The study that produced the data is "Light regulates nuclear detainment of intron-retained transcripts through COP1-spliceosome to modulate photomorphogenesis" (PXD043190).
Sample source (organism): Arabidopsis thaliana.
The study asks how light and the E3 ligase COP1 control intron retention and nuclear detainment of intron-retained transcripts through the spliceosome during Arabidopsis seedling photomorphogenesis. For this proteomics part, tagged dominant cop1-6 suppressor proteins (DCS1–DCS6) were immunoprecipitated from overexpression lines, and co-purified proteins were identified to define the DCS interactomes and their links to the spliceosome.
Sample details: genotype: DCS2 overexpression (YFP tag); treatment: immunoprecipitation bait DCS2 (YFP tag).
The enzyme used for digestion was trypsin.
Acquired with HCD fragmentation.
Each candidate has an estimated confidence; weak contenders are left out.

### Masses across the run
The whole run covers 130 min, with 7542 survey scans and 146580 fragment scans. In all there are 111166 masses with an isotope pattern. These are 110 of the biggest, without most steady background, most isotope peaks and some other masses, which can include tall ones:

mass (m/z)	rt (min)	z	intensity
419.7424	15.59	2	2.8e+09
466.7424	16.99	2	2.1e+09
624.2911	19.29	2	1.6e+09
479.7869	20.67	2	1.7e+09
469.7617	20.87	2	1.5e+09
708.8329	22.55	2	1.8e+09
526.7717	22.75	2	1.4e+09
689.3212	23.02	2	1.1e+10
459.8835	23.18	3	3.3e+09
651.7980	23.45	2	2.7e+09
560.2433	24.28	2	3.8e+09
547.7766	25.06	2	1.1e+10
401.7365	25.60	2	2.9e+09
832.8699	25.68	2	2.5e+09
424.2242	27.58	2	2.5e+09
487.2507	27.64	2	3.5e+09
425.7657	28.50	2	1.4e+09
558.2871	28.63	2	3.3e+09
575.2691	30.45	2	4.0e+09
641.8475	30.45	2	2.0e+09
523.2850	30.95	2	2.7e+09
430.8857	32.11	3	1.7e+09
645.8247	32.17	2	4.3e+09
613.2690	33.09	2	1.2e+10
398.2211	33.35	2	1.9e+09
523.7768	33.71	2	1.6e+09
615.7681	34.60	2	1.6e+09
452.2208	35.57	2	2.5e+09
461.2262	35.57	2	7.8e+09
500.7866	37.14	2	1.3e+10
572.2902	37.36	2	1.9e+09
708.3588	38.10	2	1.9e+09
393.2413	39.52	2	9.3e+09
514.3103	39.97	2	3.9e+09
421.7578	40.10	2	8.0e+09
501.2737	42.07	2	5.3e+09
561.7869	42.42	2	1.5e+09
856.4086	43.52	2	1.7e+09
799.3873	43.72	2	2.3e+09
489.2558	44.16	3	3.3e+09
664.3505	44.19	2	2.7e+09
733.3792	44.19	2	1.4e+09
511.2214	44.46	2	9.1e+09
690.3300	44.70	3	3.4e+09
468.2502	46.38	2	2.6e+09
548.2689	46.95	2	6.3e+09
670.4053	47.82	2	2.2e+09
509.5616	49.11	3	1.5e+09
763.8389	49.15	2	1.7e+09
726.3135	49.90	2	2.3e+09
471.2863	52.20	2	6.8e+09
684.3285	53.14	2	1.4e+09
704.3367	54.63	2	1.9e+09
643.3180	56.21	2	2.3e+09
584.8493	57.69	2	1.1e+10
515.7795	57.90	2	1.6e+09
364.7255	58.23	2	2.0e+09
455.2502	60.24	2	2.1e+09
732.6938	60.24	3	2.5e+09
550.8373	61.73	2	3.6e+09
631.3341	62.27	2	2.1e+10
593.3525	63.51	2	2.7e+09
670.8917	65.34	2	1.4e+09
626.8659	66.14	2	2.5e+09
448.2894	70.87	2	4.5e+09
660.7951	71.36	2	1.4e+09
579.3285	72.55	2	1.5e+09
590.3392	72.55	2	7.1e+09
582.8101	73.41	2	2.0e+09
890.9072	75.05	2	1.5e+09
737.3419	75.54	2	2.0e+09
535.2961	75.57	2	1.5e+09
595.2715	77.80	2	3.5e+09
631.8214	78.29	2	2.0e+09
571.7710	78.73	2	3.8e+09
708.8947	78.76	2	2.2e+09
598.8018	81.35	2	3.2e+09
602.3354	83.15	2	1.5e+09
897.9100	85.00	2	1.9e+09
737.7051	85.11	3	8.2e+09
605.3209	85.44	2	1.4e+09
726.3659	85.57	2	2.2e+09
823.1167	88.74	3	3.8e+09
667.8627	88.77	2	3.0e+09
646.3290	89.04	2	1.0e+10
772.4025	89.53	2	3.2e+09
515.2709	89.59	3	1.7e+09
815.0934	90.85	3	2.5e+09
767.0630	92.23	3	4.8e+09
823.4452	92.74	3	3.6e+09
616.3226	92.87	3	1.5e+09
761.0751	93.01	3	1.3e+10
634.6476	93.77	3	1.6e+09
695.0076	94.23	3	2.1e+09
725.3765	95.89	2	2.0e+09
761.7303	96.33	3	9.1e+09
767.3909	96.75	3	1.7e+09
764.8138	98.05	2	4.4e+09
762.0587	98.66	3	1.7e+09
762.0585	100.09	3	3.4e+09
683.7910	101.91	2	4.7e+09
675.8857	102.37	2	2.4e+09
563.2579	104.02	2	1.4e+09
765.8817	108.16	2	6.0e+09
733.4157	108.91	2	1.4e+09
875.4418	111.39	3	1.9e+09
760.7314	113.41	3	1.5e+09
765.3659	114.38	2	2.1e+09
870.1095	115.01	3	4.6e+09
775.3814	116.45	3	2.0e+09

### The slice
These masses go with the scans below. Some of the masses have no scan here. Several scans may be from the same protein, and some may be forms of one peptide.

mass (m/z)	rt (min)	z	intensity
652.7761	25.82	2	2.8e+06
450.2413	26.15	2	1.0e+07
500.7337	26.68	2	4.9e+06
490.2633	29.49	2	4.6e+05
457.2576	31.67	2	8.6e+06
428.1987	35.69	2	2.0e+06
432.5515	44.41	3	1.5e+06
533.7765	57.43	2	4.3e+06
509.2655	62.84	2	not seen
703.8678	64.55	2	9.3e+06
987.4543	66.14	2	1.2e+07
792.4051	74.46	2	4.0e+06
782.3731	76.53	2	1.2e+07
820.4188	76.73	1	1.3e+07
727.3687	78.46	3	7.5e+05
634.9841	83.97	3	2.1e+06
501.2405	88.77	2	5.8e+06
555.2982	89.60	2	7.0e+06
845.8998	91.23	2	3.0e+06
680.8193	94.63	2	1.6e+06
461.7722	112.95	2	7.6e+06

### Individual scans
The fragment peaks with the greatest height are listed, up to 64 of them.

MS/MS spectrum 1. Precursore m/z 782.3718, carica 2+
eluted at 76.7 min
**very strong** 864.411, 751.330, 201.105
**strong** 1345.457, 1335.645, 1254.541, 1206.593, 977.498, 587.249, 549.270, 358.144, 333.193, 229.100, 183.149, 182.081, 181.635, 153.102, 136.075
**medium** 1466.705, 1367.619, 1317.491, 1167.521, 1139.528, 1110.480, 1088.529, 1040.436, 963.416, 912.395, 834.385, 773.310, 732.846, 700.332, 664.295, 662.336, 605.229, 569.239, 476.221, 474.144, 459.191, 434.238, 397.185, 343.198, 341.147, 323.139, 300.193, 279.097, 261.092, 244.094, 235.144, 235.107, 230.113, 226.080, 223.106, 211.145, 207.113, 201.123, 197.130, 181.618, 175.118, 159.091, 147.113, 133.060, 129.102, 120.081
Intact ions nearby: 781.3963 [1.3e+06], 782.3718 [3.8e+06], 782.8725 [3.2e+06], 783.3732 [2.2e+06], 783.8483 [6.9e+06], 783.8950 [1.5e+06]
First choice: PMETQIISDDTWK
Chance of being right: 99%
From: Probable inactive ATP-dependent zinc metalloprotease FTSHI 4, chloroplastic (FTSHI4, F4KF14)
Fragment assignments:
* 129.102 = y1-H2O
* 147.113 = y1
* 159.091 = immonium W
* 201.105 = a2
* 201.123 = int IS
* 229.100 = b2
* 230.113 = int TQ
* 261.092 = int ME
* 333.193 = y2
* 343.198 = int TQI
* 358.144 = b3
* 434.238 = y3
* 459.191 = b4
* 549.270 = y4
* 569.239 = b5-H2O
* 587.249 = b5
* 664.295 = y5
* 700.332 = b6
* 751.330 = y6
* 864.411 = y7
* 977.498 = y8
* 1088.529 = y9-NH3
* 1206.593 = y10
* 1335.645 = y11
* 1466.705 = y12

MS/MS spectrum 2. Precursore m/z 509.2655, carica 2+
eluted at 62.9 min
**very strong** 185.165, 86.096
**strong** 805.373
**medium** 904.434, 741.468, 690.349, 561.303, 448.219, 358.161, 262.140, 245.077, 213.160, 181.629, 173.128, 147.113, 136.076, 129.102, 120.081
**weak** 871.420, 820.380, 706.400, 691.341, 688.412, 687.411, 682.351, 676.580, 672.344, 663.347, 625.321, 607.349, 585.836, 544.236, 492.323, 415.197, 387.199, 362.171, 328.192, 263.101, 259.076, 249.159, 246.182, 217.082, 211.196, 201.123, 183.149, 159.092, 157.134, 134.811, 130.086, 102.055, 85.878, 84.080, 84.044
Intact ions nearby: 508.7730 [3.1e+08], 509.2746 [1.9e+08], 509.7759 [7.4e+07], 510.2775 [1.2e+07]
First choice: LVDEIWDK
Chance of being right: 99%
From: Probable inactive ATP-dependent zinc metalloprotease FTSHI 4, chloroplastic (FTSHI4, F4KF14)
Fragment assignments:
* 84.044 = immonium E-H2O
* 84.080 = immonium K-NH3
* 86.096 = immonium L/I
* 102.055 = immonium E
* 129.102 = y1-H2O
* 130.086 = y1-NH3
* 147.113 = y1
* 159.092 = immonium W
* 185.165 = a2
* 213.160 = b2
* 217.082 = int DE-CO
* 245.077 = int DE
* 262.140 = y2
* 358.161 = int DEI
* 415.197 = int IWD
* 448.219 = y3
* 561.303 = y4
* 690.349 = y5
* 805.373 = y6
* 871.420 = b7
* 904.434 = y7

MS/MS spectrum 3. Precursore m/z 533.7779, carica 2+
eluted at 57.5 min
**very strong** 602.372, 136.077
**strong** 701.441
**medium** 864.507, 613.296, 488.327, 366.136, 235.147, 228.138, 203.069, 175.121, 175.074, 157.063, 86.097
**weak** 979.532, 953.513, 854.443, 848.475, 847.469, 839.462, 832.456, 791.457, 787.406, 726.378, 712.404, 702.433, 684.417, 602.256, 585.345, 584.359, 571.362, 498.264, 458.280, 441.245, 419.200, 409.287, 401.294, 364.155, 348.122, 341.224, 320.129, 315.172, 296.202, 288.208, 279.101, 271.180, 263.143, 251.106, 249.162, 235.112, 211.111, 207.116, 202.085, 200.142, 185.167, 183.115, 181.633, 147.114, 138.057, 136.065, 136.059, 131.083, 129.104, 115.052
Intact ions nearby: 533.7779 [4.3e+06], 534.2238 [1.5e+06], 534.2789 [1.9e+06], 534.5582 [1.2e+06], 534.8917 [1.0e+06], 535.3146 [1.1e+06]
First choice: SDYVNSIIR
Chance of being right: 99%
From: Probable inactive ATP-dependent zinc metalloprotease FTSHI 4, chloroplastic (FTSHI4, F4KF14)
Fragment assignments:
* 86.097 = immonium L/I
* 136.077 = immonium Y
* 175.074 = a2
* 175.121 = y1
* 202.085 = int NS
* 203.069 = b2
* 235.147 = int YV-CO
* 251.106 = int DY-CO
* 263.143 = int YV
* 271.180 = y2-NH3
* 279.101 = int DY
* 288.208 = y2
* 315.172 = int NSI
* 348.122 = b3-H2O
* 366.136 = b3
* 401.294 = y3
* 488.327 = y4
* 584.359 = y5-H2O
* 585.345 = y5-NH3
* 602.372 = y5
* 684.417 = y6-NH3
* 701.441 = y6
* 864.507 = y7
* 979.532 = y8
Likely interfering peptide: LNLIDSTYK [z=2] - y1 147.114, b2 228.138, b3 341.224, y4 498.264, y5 613.296, y6 726.378, y7 839.462, y8 953.513

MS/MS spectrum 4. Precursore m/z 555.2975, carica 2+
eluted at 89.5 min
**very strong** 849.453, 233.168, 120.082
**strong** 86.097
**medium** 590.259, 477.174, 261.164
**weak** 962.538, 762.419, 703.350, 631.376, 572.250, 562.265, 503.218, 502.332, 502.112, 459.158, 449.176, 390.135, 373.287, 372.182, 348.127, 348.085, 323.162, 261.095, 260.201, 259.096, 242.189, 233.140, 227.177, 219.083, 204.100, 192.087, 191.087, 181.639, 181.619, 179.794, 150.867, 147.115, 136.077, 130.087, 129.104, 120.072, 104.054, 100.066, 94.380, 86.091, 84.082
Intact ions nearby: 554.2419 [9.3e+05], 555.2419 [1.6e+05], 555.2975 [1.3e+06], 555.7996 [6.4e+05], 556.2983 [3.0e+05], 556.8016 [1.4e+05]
First choice: FISMEEIIK
Chance of being right: 99%
From: NAD-dependent epimerase/dehydratase domain-containing protein (At5g58490, A0A178UP34)
Fragment assignments:
* 84.082 = immonium K-NH3
* 86.097 = immonium L/I
* 104.054 = immonium M
* 120.082 = immonium F
* 129.104 = y1-H2O
* 130.087 = y1-NH3
* 147.115 = y1
* 191.087 = int SM-CO
* 219.083 = int SM
* 227.177 = int II
* 233.168 = a2
* 242.189 = y2-H2O
* 259.096 = int EE
* 260.201 = y2
* 261.095 = int ME
* 261.164 = b2
* 348.127 = int SME
* 372.182 = int EEI
* 373.287 = y3
* 477.174 = int SMEE
* 502.332 = y4
* 631.376 = y5
* 762.419 = y6
* 849.453 = y7
* 962.538 = y8

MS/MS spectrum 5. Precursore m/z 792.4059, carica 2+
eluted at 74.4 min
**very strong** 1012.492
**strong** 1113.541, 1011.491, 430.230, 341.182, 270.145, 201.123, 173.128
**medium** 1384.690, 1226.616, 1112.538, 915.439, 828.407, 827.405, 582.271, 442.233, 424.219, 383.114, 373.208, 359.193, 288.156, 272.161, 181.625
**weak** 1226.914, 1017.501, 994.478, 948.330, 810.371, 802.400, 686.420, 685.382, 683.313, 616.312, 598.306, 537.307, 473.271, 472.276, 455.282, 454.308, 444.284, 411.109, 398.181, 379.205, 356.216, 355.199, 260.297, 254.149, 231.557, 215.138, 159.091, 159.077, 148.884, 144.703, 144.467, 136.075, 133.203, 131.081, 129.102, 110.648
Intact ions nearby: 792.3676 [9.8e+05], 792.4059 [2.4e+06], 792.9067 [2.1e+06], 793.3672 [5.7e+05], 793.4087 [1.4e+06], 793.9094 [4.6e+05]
First choice: SISAITPSPNWPADK
Chance of being right: 99%
From: NAD-dependent epimerase/dehydratase domain-containing protein (At5g58490, A0A178UP34)
Fragment assignments:
* 129.102 = y1-H2O
* 131.081 = int SA-CO
* 159.077 = int SA
* 159.091 = immonium W
* 173.128 = a2
* 201.123 = b2
* 215.138 = int IT
* 254.149 = int ISA-H2O
* 270.145 = b3-H2O
* 272.161 = int ISA
* 288.156 = b3
* 341.182 = b4-H2O
* 359.193 = b4
* 373.208 = int SAIT
* 398.181 = int PNW
* 430.230 = y4
* 444.284 = a5
* 472.276 = b5
* 582.271 = int PSPNW
* 616.312 = y5
* 810.371 = y7-NH3
* 827.405 = y7
* 828.407 = y7 isotope
* 1011.491 = y9
* 1112.538 = y10

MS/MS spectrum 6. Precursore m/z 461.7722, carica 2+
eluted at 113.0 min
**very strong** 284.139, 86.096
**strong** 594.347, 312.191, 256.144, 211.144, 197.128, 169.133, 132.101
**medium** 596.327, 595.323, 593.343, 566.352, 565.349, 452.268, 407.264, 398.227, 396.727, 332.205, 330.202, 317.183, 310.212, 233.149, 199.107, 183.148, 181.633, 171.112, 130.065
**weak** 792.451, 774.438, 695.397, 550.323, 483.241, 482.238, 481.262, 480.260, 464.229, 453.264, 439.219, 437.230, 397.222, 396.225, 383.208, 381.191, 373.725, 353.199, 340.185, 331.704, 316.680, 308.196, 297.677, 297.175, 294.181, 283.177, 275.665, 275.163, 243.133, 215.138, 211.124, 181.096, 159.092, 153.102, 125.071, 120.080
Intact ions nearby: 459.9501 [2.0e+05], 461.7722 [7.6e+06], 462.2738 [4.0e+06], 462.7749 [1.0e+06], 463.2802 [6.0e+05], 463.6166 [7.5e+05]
First choice: LPVPWPTL
Chance of being right: 99%
From: Green fluorescent protein (GFP, P42212, Aequorea victoria)
Fragment assignments:
* 86.096 = immonium L/I
* 132.101 = y1
* 159.092 = immonium W
* 183.148 = a2
* 211.144 = b2
* 215.138 = y2-H2O
* 233.149 = y2
* 294.181 = int PVP
* 310.212 = b3
* 312.191 = y3-H2O
* 330.202 = y3
* 381.191 = int PWP
* 383.208 = int VPW
* 407.264 = b4
* 480.260 = int PVPW
* 482.238 = int PWPT
* 565.349 = a5
* 593.343 = b5
* 595.323 = y5-H2O

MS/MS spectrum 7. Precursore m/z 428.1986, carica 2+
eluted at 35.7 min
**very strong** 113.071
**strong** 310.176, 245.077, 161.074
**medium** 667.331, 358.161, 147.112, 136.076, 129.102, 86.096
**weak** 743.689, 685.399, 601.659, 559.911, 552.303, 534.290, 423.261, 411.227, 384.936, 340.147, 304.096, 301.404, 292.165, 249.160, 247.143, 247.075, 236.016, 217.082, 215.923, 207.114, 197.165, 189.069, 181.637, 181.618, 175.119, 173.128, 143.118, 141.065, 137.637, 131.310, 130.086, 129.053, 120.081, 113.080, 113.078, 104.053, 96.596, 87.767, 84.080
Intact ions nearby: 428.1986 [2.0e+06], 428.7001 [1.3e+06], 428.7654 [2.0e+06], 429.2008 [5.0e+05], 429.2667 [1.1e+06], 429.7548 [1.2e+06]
First choice: GMDELYK
Chance of being right: 99%
From: Green fluorescent protein (GFP, P42212, Aequorea victoria)
Fragment assignments:
* 84.080 = immonium K-NH3
* 86.096 = immonium L/I
* 104.053 = immonium M
* 129.102 = y1-H2O
* 130.086 = y1-NH3
* 136.076 = immonium Y
* 147.112 = y1
* 161.074 = a2
* 189.069 = b2
* 217.082 = int DE-CO
* 245.077 = int DE
* 247.075 = int MD
* 292.165 = y2-H2O
* 304.096 = b3
* 310.176 = y2
* 358.161 = int DEL
* 423.261 = y3
* 534.290 = y4-H2O
* 552.303 = y4
* 667.331 = y5

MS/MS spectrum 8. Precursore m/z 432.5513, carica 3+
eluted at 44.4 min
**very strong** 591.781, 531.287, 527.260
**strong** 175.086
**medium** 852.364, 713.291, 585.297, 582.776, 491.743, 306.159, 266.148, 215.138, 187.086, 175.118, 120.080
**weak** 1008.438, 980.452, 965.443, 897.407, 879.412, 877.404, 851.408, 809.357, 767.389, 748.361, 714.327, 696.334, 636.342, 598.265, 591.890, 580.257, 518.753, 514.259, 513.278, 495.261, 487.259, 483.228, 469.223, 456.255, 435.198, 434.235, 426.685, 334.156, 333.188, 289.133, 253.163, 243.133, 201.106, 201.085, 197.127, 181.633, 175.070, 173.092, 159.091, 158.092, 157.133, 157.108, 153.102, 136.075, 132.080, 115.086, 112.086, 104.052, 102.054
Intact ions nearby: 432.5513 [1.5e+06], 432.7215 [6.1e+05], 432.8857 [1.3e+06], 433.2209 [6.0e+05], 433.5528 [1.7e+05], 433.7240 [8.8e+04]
First choice: LEALRDEYMR
Chance of being right: 99%
From: Probable inactive ATP-dependent zinc metalloprotease FTSHI 4, chloroplastic (FTSHI4, F4KF14)
Fragment assignments:
* 102.054 = immonium E
* 104.052 = immonium M
* 112.086 = immonium R-NH3
* 136.075 = immonium Y
* 157.108 = y1-H2O
* 158.092 = y1-NH3
* 173.092 = int EA-CO
* 175.118 = y1
* 201.085 = int EA
* 215.138 = a2
* 243.133 = b2
* 289.133 = y2-NH3
* 306.159 = y2
* 426.685 = y6-NH3++
* 435.198 = y6++
* 456.255 = int ALRD
* 469.223 = y3
* 483.228 = y7-NH3++
* 491.743 = y7++
* 514.259 = int LRDE
* 518.753 = y8-NH3++
* 527.260 = y8++
* 580.257 = y4-H2O
* 582.776 = y9-H2O++
* 591.781 = y9++
* 598.265 = y4
* 713.291 = y5
* 852.364 = y6-NH3
* 965.443 = y7-NH3

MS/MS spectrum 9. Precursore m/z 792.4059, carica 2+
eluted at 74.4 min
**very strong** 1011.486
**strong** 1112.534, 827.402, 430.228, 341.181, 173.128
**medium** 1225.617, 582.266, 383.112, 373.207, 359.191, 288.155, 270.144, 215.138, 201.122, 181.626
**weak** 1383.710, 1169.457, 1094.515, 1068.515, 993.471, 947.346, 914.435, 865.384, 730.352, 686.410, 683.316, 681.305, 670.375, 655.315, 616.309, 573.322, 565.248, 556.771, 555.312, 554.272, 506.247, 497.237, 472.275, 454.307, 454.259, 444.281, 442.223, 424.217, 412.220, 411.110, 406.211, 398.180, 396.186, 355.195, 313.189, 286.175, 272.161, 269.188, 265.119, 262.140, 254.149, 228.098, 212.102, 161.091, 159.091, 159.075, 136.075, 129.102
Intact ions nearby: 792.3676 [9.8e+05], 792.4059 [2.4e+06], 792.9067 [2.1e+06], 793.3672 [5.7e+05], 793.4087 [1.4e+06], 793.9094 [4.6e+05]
The same precursor as scan 5 and at about the same time. Recurring here: scan 5's b3, b4, b5, y4, y5, y7, y9 and y10.
First choice: SISAITPSPNWPADK
Chance of being right: 99%
From: NAD-dependent epimerase/dehydratase domain-containing protein (At5g58490, A0A178UP34)
Fragment assignments:
* 129.102 = y1-H2O
* 159.075 = int SA
* 159.091 = immonium W
* 173.128 = a2
* 201.122 = b2
* 212.102 = int PN
* 215.138 = int IT
* 254.149 = int ISA-H2O
* 262.140 = y2
* 270.144 = b3-H2O
* 272.161 = int ISA
* 286.175 = int AIT
* 288.155 = b3
* 341.181 = b4-H2O
* 359.191 = b4
* 373.207 = int SAIT
* 396.186 = int PSPN
* 398.180 = int PNW
* 412.220 = y4-H2O
* 430.228 = y4
* 444.281 = a5
* 472.275 = b5
* 497.237 = y9-H2O++
* 506.247 = y9++
* 555.312 = b6-H2O
* 556.771 = y10++
* 573.322 = b6
* 582.266 = int PSPNW
* 616.309 = y5
* 670.375 = b7
* 730.352 = y6
* 827.402 = y7
* 914.435 = y8
* 993.471 = y9-H2O
* 1011.486 = y9
* 1094.515 = y10-H2O
* 1112.534 = y10
* 1225.617 = y11

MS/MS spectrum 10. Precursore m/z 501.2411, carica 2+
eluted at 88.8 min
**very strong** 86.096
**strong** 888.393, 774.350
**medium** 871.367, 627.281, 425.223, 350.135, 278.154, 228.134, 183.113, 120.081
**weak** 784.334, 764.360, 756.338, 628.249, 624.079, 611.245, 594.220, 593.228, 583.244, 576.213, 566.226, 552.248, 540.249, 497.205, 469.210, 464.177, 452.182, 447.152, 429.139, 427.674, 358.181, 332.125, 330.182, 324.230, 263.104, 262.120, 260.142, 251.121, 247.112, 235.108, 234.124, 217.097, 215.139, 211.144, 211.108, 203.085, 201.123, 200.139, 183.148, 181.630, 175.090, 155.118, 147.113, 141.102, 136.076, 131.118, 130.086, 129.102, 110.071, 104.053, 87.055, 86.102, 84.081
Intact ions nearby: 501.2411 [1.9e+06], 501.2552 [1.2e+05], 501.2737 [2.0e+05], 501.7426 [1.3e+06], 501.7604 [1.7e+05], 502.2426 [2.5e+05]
First choice: INFSDFMK
Chance of being right: 99%
From: Probable inactive ATP-dependent zinc metalloprotease FTSHI 4, chloroplastic (FTSHI4, F4KF14)
Fragment assignments:
* 84.081 = immonium K-NH3
* 86.096 = immonium L/I
* 87.055 = immonium N
* 104.053 = immonium M
* 120.081 = immonium F
* 129.102 = y1-H2O
* 130.086 = y1-NH3
* 147.113 = y1
* 200.139 = a2
* 211.108 = b2-NH3
* 217.097 = int FS-H2O
* 228.134 = b2
* 234.124 = int NF-CO
* 235.108 = int FS
* 260.142 = y2-H2O
* 262.120 = int NF
* 263.104 = int DF
* 278.154 = y2
* 332.125 = int FSD-H2O
* 350.135 = int FSD
* 425.223 = y3
* 464.177 = int NFSD
* 497.205 = int FSDF
* 540.249 = y4
* 627.281 = y5
* 756.338 = y6-H2O
* 774.350 = y6
* 871.367 = y7-NH3
* 888.393 = y7

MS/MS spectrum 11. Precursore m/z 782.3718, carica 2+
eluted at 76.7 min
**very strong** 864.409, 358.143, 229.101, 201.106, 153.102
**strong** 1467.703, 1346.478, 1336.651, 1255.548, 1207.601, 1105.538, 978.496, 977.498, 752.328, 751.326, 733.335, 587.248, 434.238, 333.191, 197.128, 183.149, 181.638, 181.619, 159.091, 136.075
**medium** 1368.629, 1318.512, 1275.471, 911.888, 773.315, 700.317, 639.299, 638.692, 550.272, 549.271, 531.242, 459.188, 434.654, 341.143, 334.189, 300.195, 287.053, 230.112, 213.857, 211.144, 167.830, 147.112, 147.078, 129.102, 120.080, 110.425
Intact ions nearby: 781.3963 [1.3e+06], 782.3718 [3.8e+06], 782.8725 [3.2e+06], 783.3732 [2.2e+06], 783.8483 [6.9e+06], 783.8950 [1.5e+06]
Same precursor as scan 1 and at about the same time. Recurring here: scan 1's b5, y1, y2, y3, y4, y6, y7 and y8.
First choice: PMETQIISDDTWK
Chance of being right: 99%
From: Probable inactive ATP-dependent zinc metalloprotease FTSHI 4, chloroplastic (FTSHI4, F4KF14)
Fragment assignments:
* 129.102 = y1-H2O
* 147.112 = y1
* 159.091 = immonium W
* 201.106 = a2
* 229.101 = b2
* 333.191 = y2
* 358.143 = b3
* 434.238 = y3
* 459.188 = b4
* 549.271 = y4
* 587.248 = b5
* 751.326 = y6
* 864.409 = y7
* 977.498 = y8
* 1105.538 = y9

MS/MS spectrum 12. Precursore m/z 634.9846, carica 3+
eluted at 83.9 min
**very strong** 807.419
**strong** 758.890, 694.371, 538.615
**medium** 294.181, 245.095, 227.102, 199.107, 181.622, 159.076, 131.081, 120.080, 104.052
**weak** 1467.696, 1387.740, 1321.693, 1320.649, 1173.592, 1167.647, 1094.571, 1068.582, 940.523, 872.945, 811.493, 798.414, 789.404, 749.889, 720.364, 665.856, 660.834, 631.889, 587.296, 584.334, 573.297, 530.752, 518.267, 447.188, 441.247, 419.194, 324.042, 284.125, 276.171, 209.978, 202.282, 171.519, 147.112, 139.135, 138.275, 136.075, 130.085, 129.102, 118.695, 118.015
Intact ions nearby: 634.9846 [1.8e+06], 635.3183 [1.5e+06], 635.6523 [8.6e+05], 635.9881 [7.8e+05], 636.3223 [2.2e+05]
First choice: SAMPEGYVQERTIFFK
Chance of being right: 99%
From: Green fluorescent protein (GFP, P42212, Aequorea victoria)
Fragment assignments:
* 104.052 = immonium M
* 120.080 = immonium F
* 129.102 = y1-H2O
* 130.085 = y1-NH3
* 131.081 = a2
* 136.075 = immonium Y
* 147.112 = y1
* 159.076 = b2
* 199.107 = int PE-CO
* 227.102 = int PE
* 276.171 = y2-H2O
* 284.125 = int PEG
* 294.181 = y2
* 441.247 = y3
* 447.188 = int PEGY
* 538.615 = y13+++
* 584.334 = y9++
* 665.856 = y10++
* 694.371 = y11++
* 749.889 = y12-H2O++
* 758.890 = y12++
* 798.414 = y13-H2O++
* 807.419 = y13++
* 811.493 = y6
* 872.945 = y14++
* 940.523 = y7
* 1068.582 = y8
* 1167.647 = y9
* 1387.740 = y11

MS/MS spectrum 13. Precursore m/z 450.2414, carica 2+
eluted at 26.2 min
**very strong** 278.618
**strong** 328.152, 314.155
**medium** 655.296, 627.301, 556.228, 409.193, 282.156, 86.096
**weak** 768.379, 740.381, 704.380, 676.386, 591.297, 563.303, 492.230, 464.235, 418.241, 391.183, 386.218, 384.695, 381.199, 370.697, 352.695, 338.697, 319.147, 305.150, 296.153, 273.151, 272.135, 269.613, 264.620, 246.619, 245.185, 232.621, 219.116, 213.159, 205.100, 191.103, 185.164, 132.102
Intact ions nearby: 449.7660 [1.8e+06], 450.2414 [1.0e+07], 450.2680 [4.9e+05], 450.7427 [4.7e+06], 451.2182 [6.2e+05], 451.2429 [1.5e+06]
First choice: RDHM[Oxidation]VLL
Chance of being right: 98%
From: Green fluorescent protein (GFP, P42212, Aequorea victoria)
Fragment assignments:
* 86.096 = immonium L/I
* 132.102 = y1
* 185.164 = int VL-CO
* 213.159 = int VL
* 245.185 = y2
* 269.613 = b4-H2O++
* 272.135 = b2
* 278.618 = b4++
* 319.147 = b5-H2O++
* 328.152 = b5++
* 381.199 = a3
* 384.695 = b6++
* 391.183 = b3-H2O
* 409.193 = b3
* 418.241 = prec-CH4SO++
* 492.230 = b4-CH4SO
* 556.228 = b4
* 591.297 = b5-CH4SO
* 627.301 = a5
* 655.296 = b5
* 704.380 = b6-CH4SO
* 740.381 = a6
* 768.379 = b6

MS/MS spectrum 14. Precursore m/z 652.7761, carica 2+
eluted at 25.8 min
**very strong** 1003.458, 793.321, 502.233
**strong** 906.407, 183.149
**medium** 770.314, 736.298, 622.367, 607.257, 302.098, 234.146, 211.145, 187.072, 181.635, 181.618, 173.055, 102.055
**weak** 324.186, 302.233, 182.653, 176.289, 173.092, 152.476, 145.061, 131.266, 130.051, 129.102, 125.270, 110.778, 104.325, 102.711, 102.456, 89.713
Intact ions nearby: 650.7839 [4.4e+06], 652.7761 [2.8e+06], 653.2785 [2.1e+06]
First choice: DGEPLGEEEDSK
Chance of being right: 99%
From: Probable inactive ATP-dependent zinc metalloprotease FTSHI 4, chloroplastic (FTSHI4, F4KF14)
Fragment assignments:
* 102.055 = immonium E
* 129.102 = y1-H2O
* 145.061 = a2
* 173.055 = b2
* 183.149 = int PL-CO
* 187.072 = int GE
* 211.145 = int PL
* 234.146 = y2
* 302.098 = b3
* 502.233 = y9++
* 607.257 = y5
* 736.298 = y6
* 793.321 = y7
* 906.407 = y8
* 1003.458 = y9

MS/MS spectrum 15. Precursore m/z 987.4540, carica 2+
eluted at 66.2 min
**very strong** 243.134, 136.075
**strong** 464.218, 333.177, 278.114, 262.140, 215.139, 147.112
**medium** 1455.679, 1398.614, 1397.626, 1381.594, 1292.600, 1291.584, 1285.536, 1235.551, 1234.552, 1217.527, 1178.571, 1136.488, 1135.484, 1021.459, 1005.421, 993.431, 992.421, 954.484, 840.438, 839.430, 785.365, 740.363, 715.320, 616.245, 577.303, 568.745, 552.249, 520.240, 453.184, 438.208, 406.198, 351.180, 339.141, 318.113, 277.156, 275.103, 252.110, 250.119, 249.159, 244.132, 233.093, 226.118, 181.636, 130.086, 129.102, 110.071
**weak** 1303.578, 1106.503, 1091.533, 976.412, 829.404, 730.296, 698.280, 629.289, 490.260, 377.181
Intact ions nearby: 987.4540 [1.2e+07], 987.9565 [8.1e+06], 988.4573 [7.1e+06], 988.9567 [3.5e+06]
First choice: LEYNYNSHNVYIMADK
Chance of being right: 99%
From: Green fluorescent protein (GFP, P42212, Aequorea victoria)
Fragment assignments:
* 110.071 = immonium H
* 129.102 = y1-H2O
* 130.086 = y1-NH3
* 136.075 = immonium Y
* 147.112 = y1
* 215.139 = a2
* 243.134 = b2
* 244.132 = y2-H2O
* 249.159 = int YI-CO
* 250.119 = int YN-CO
* 252.110 = int HN
* 262.140 = y2
* 277.156 = int YI
* 278.114 = int YN
* 318.113 = int MAD
* 333.177 = y3
* 339.141 = int NSH
* 351.180 = int HNV
* 377.181 = int NVY
* 406.198 = b3
* 438.208 = int SHNV
* 453.184 = int NSHN
* 464.218 = y4
* 520.240 = b4
* 577.303 = y5
* 740.363 = y6
* 839.430 = y7
* 1135.484 = b9
* 1136.488 = b9 isotope
* 1217.527 = b10-NH3
* 1234.552 = b10
* 1235.551 = b10 isotope
* 1397.626 = b11

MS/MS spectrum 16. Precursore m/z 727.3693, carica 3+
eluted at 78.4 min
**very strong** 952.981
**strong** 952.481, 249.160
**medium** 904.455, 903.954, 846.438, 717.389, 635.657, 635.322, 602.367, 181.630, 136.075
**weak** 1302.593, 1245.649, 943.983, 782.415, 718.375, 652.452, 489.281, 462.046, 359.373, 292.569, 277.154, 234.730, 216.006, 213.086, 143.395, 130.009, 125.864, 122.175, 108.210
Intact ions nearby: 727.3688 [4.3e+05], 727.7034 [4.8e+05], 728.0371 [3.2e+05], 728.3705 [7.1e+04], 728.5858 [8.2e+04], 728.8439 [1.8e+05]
First choice: YLPDQYRPISETDINSIR
Chance of being right: 90%
From: Probable inactive ATP-dependent zinc metalloprotease FTSHI 4, chloroplastic (FTSHI4, F4KF14)
Fragment assignments:
* 136.075 = immonium Y
* 213.086 = int PD
* 249.160 = a2
* 277.154 = b2
* 489.281 = y4
* 602.367 = y5
* 635.322 = y16+++
* 717.389 = y6
* 782.415 = y13++
* 846.438 = y14++
* 903.954 = y15++
* 904.455 = y15++ isotope
* 943.983 = y16-NH3++
* 952.481 = y16++
* 952.981 = y16++ isotope

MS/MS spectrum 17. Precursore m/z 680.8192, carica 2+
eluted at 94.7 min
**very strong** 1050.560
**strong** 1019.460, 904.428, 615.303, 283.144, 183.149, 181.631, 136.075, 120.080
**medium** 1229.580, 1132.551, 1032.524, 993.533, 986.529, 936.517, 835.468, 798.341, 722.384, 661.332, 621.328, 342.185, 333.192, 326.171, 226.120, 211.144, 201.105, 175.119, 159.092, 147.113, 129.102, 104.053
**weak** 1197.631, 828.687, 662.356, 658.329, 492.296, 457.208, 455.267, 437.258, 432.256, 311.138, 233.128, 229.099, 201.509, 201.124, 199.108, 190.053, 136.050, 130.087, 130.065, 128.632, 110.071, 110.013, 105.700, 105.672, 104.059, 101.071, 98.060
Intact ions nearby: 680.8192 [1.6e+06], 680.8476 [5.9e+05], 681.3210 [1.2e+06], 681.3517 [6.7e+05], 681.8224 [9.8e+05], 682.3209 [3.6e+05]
First choice: MPIDGWNDVWK
Chance of being right: 99%
From: Probable inactive ATP-dependent zinc metalloprotease FTSHI 4, chloroplastic (FTSHI4, F4KF14)
Fragment assignments:
* 104.053 = immonium M
* 129.102 = y1-H2O
* 130.087 = y1-NH3
* 147.113 = y1
* 159.092 = immonium W
* 201.105 = a2
* 229.099 = b2
* 326.171 = int PID
* 333.192 = y2
* 342.185 = b3
* 432.256 = y3
* 457.208 = b4
* 615.303 = y10++
* 661.332 = y5
* 904.428 = y7
* 1019.460 = y8
* 1132.551 = y9
* 1229.580 = y10

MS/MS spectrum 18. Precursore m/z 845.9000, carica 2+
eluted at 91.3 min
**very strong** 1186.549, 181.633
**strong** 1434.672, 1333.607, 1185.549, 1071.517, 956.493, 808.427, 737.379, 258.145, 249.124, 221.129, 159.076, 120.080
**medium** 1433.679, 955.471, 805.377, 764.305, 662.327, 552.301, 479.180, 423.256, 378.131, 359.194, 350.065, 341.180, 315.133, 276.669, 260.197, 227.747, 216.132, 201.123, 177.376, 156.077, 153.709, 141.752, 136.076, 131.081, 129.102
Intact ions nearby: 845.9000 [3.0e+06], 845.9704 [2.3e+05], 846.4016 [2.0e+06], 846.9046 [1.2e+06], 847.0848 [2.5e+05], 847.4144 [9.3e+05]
First choice: TGVTFDDFAGQEYIK
Chance of being right: 99%
From: Probable inactive ATP-dependent zinc metalloprotease FTSHI 4, chloroplastic (FTSHI4, F4KF14)
Fragment assignments:
* 120.080 = immonium F
* 129.102 = y1-H2O
* 131.081 = a2
* 136.076 = immonium Y
* 159.076 = b2
* 258.145 = b3
* 260.197 = y2
* 341.180 = b4-H2O
* 359.194 = b4
* 378.131 = int FDD
* 423.256 = y3
* 479.180 = int TFDD
* 552.301 = y4
* 737.379 = y6
* 808.427 = y7
* 955.471 = y8
* 1185.549 = y10
* 1433.679 = y12

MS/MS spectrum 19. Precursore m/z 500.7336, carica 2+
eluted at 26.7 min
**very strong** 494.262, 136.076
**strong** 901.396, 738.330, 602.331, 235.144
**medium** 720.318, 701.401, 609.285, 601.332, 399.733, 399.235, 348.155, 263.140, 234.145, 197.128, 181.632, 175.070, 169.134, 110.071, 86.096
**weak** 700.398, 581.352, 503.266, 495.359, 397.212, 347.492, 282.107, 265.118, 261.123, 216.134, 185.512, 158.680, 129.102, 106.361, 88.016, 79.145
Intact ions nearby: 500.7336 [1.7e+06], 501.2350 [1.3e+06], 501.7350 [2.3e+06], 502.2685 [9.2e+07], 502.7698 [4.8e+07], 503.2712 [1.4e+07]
First choice: VYEDPYSK
Chance of being right: 99%
From: NAD-dependent epimerase/dehydratase domain-containing protein (At5g58490, A0A178UP34)
Fragment assignments:
* 129.102 = y1-H2O
* 136.076 = immonium Y
* 216.134 = y2-H2O
* 234.145 = y2
* 235.144 = a2
* 261.123 = int PY
* 263.140 = b2
* 348.155 = int PYS
* 397.212 = y3
* 494.262 = y4
* 609.285 = y5
* 720.318 = y6-H2O
* 738.330 = y6
* 901.396 = y7

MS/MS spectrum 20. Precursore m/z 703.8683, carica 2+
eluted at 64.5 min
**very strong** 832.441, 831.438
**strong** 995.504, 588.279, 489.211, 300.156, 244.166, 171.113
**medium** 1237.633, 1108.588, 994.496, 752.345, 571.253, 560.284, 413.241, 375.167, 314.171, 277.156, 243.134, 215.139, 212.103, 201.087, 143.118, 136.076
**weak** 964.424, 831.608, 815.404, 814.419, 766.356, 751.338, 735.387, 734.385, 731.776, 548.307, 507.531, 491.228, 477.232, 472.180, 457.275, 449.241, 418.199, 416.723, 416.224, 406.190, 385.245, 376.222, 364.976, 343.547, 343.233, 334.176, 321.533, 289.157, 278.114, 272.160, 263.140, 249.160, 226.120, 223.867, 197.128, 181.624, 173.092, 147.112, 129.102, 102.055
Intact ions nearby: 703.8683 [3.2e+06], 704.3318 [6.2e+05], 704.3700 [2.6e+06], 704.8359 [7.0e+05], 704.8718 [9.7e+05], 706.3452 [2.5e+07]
First choice: VAELYPNYNVPK
Chance of being right: 99%
From: NAD-dependent epimerase/dehydratase domain-containing protein (At5g58490, A0A178UP34)
Fragment assignments:
* 102.055 = immonium E
* 129.102 = y1-H2O
* 136.076 = immonium Y
* 143.118 = a2
* 147.112 = y1
* 171.113 = b2
* 244.166 = y2
* 272.160 = a3
* 300.156 = b3
* 314.171 = int AEL
* 343.233 = y3
* 375.167 = int YPN
* 385.245 = a4
* 413.241 = b4
* 416.224 = y7++
* 457.275 = y4
* 477.232 = int AELY
* 489.211 = int PNYN
* 491.228 = int NYNV
* 588.279 = int PNYNV
* 734.385 = y6
* 814.419 = y7-NH3
* 831.438 = y7
* 994.496 = y8

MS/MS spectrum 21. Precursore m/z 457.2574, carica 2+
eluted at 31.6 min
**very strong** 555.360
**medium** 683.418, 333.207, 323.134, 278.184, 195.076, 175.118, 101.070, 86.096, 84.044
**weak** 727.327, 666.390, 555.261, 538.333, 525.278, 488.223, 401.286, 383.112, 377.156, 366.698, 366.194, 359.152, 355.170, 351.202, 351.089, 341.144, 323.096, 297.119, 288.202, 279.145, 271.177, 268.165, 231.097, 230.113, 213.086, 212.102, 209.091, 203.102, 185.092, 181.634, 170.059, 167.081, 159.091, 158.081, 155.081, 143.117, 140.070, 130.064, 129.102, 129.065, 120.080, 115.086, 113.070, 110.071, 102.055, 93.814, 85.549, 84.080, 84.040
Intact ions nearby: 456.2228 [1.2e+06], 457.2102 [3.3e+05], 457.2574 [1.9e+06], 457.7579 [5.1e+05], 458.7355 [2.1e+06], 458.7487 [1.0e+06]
First choice: ETQPGLLR
Chance of being right: 98%
From: NAD-dependent epimerase/dehydratase domain-containing protein (At5g58490, A0A178UP34)
Fragment assignments:
* 84.044 = immonium E-H2O
* 86.096 = immonium L/I
* 101.070 = immonium Q
* 102.055 = a1
* 155.081 = int PG
* 175.118 = y1
* 203.102 = a2
* 212.102 = int TQ-H2O
* 213.086 = b2-H2O
* 230.113 = int TQ
* 231.097 = b2
* 268.165 = int PGL
* 271.177 = y2-NH3
* 278.184 = y5++
* 288.202 = y2
* 341.144 = b3-H2O
* 359.152 = b3
* 401.286 = y3
* 538.333 = y5-NH3
* 555.360 = y5
* 666.390 = y6-NH3
* 683.418 = y6

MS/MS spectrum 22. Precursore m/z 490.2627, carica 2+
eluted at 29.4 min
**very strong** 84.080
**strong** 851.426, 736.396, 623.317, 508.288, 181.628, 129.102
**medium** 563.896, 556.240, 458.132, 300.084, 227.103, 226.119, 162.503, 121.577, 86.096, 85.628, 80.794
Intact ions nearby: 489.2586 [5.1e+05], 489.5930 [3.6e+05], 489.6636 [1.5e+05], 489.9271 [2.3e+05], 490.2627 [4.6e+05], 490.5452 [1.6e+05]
First choice: KDLDYIGR
Chance of being right: 99%
From: Probable inactive ATP-dependent zinc metalloprotease FTSHI 4, chloroplastic (FTSHI4, F4KF14)
Fragment assignments:
* 84.080 = immonium K-NH3
* 86.096 = immonium L/I
* 226.119 = b2-H2O
* 227.103 = b2-NH3
* 508.288 = y4
* 623.317 = y5
* 736.396 = y6
* 851.426 = y7

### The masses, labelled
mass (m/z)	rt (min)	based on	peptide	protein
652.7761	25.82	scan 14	DGEPLGEEEDSK	FTSHI4
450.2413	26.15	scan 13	RDHM[Oxidation]VLL	GFP
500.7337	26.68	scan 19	VYEDPYSK	NAD-dependent epimerase/dehydratase domain-containing protein (A0A178UP34)
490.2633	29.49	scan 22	KDLDYIGR	FTSHI4
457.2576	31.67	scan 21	ETQPGLLR	NAD-dependent epimerase/dehydratase domain-containing protein (A0A178UP34)
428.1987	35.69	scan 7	GMDELYK	GFP
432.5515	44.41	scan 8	LEALRDEYMR	FTSHI4
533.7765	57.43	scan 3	SDYVNSIIR	FTSHI4
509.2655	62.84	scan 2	LVDEIWDK	FTSHI4
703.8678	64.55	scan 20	VAELYPNYNVPK	NAD-dependent epimerase/dehydratase domain-containing protein (A0A178UP34)
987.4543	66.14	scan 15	LEYNYNSHNVYIMADK	GFP
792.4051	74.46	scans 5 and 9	SISAITPSPNWPADK	NAD-dependent epimerase/dehydratase domain-containing protein (A0A178UP34)
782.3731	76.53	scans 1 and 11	PMETQIISDDTWK	FTSHI4
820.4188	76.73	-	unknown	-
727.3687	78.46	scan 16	YLPDQYRPISETDINSIR	FTSHI4
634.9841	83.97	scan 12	SAMPEGYVQERTIFFK	GFP
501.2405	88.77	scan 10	INFSDFMK	FTSHI4
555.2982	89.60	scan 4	FISMEEIIK	NAD-dependent epimerase/dehydratase domain-containing protein (A0A178UP34)
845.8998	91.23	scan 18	TGVTFDDFAGQEYIK	FTSHI4
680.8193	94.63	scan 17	MPIDGWNDVWK	FTSHI4
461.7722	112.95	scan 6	LPVPWPTL	GFP

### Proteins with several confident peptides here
- Scans 1, 2, 3, 8, 10, 11, 14, 16, 17, 18 and 22: 10 peptides of Probable inactive ATP-dependent zinc metalloprotease FTSHI 4, chloroplastic (FTSHI4, F4KF14). These scans cover residues 148-155, 183-194, 207-217, 311-325, 545-552, 597-614, 633-641, 704-713 and 806-826 of its 855 residues.
- Scans 4, 5, 9, 19, 20 and 21: 5 peptides of NAD-dependent epimerase/dehydratase domain-containing protein (At5g58490, A0A178UP34). These scans cover residues 129-143, 240-247, 266-277, 281-288 and 303-311 of its 324 residues.
- Scans 6, 7, 12, 13 and 15: 5 peptides of Green fluorescent protein (GFP, P42212, Aequorea victoria). These scans cover residues 53-60, 86-101, 141-156, 215-221 and 232-238 of its 238 residues.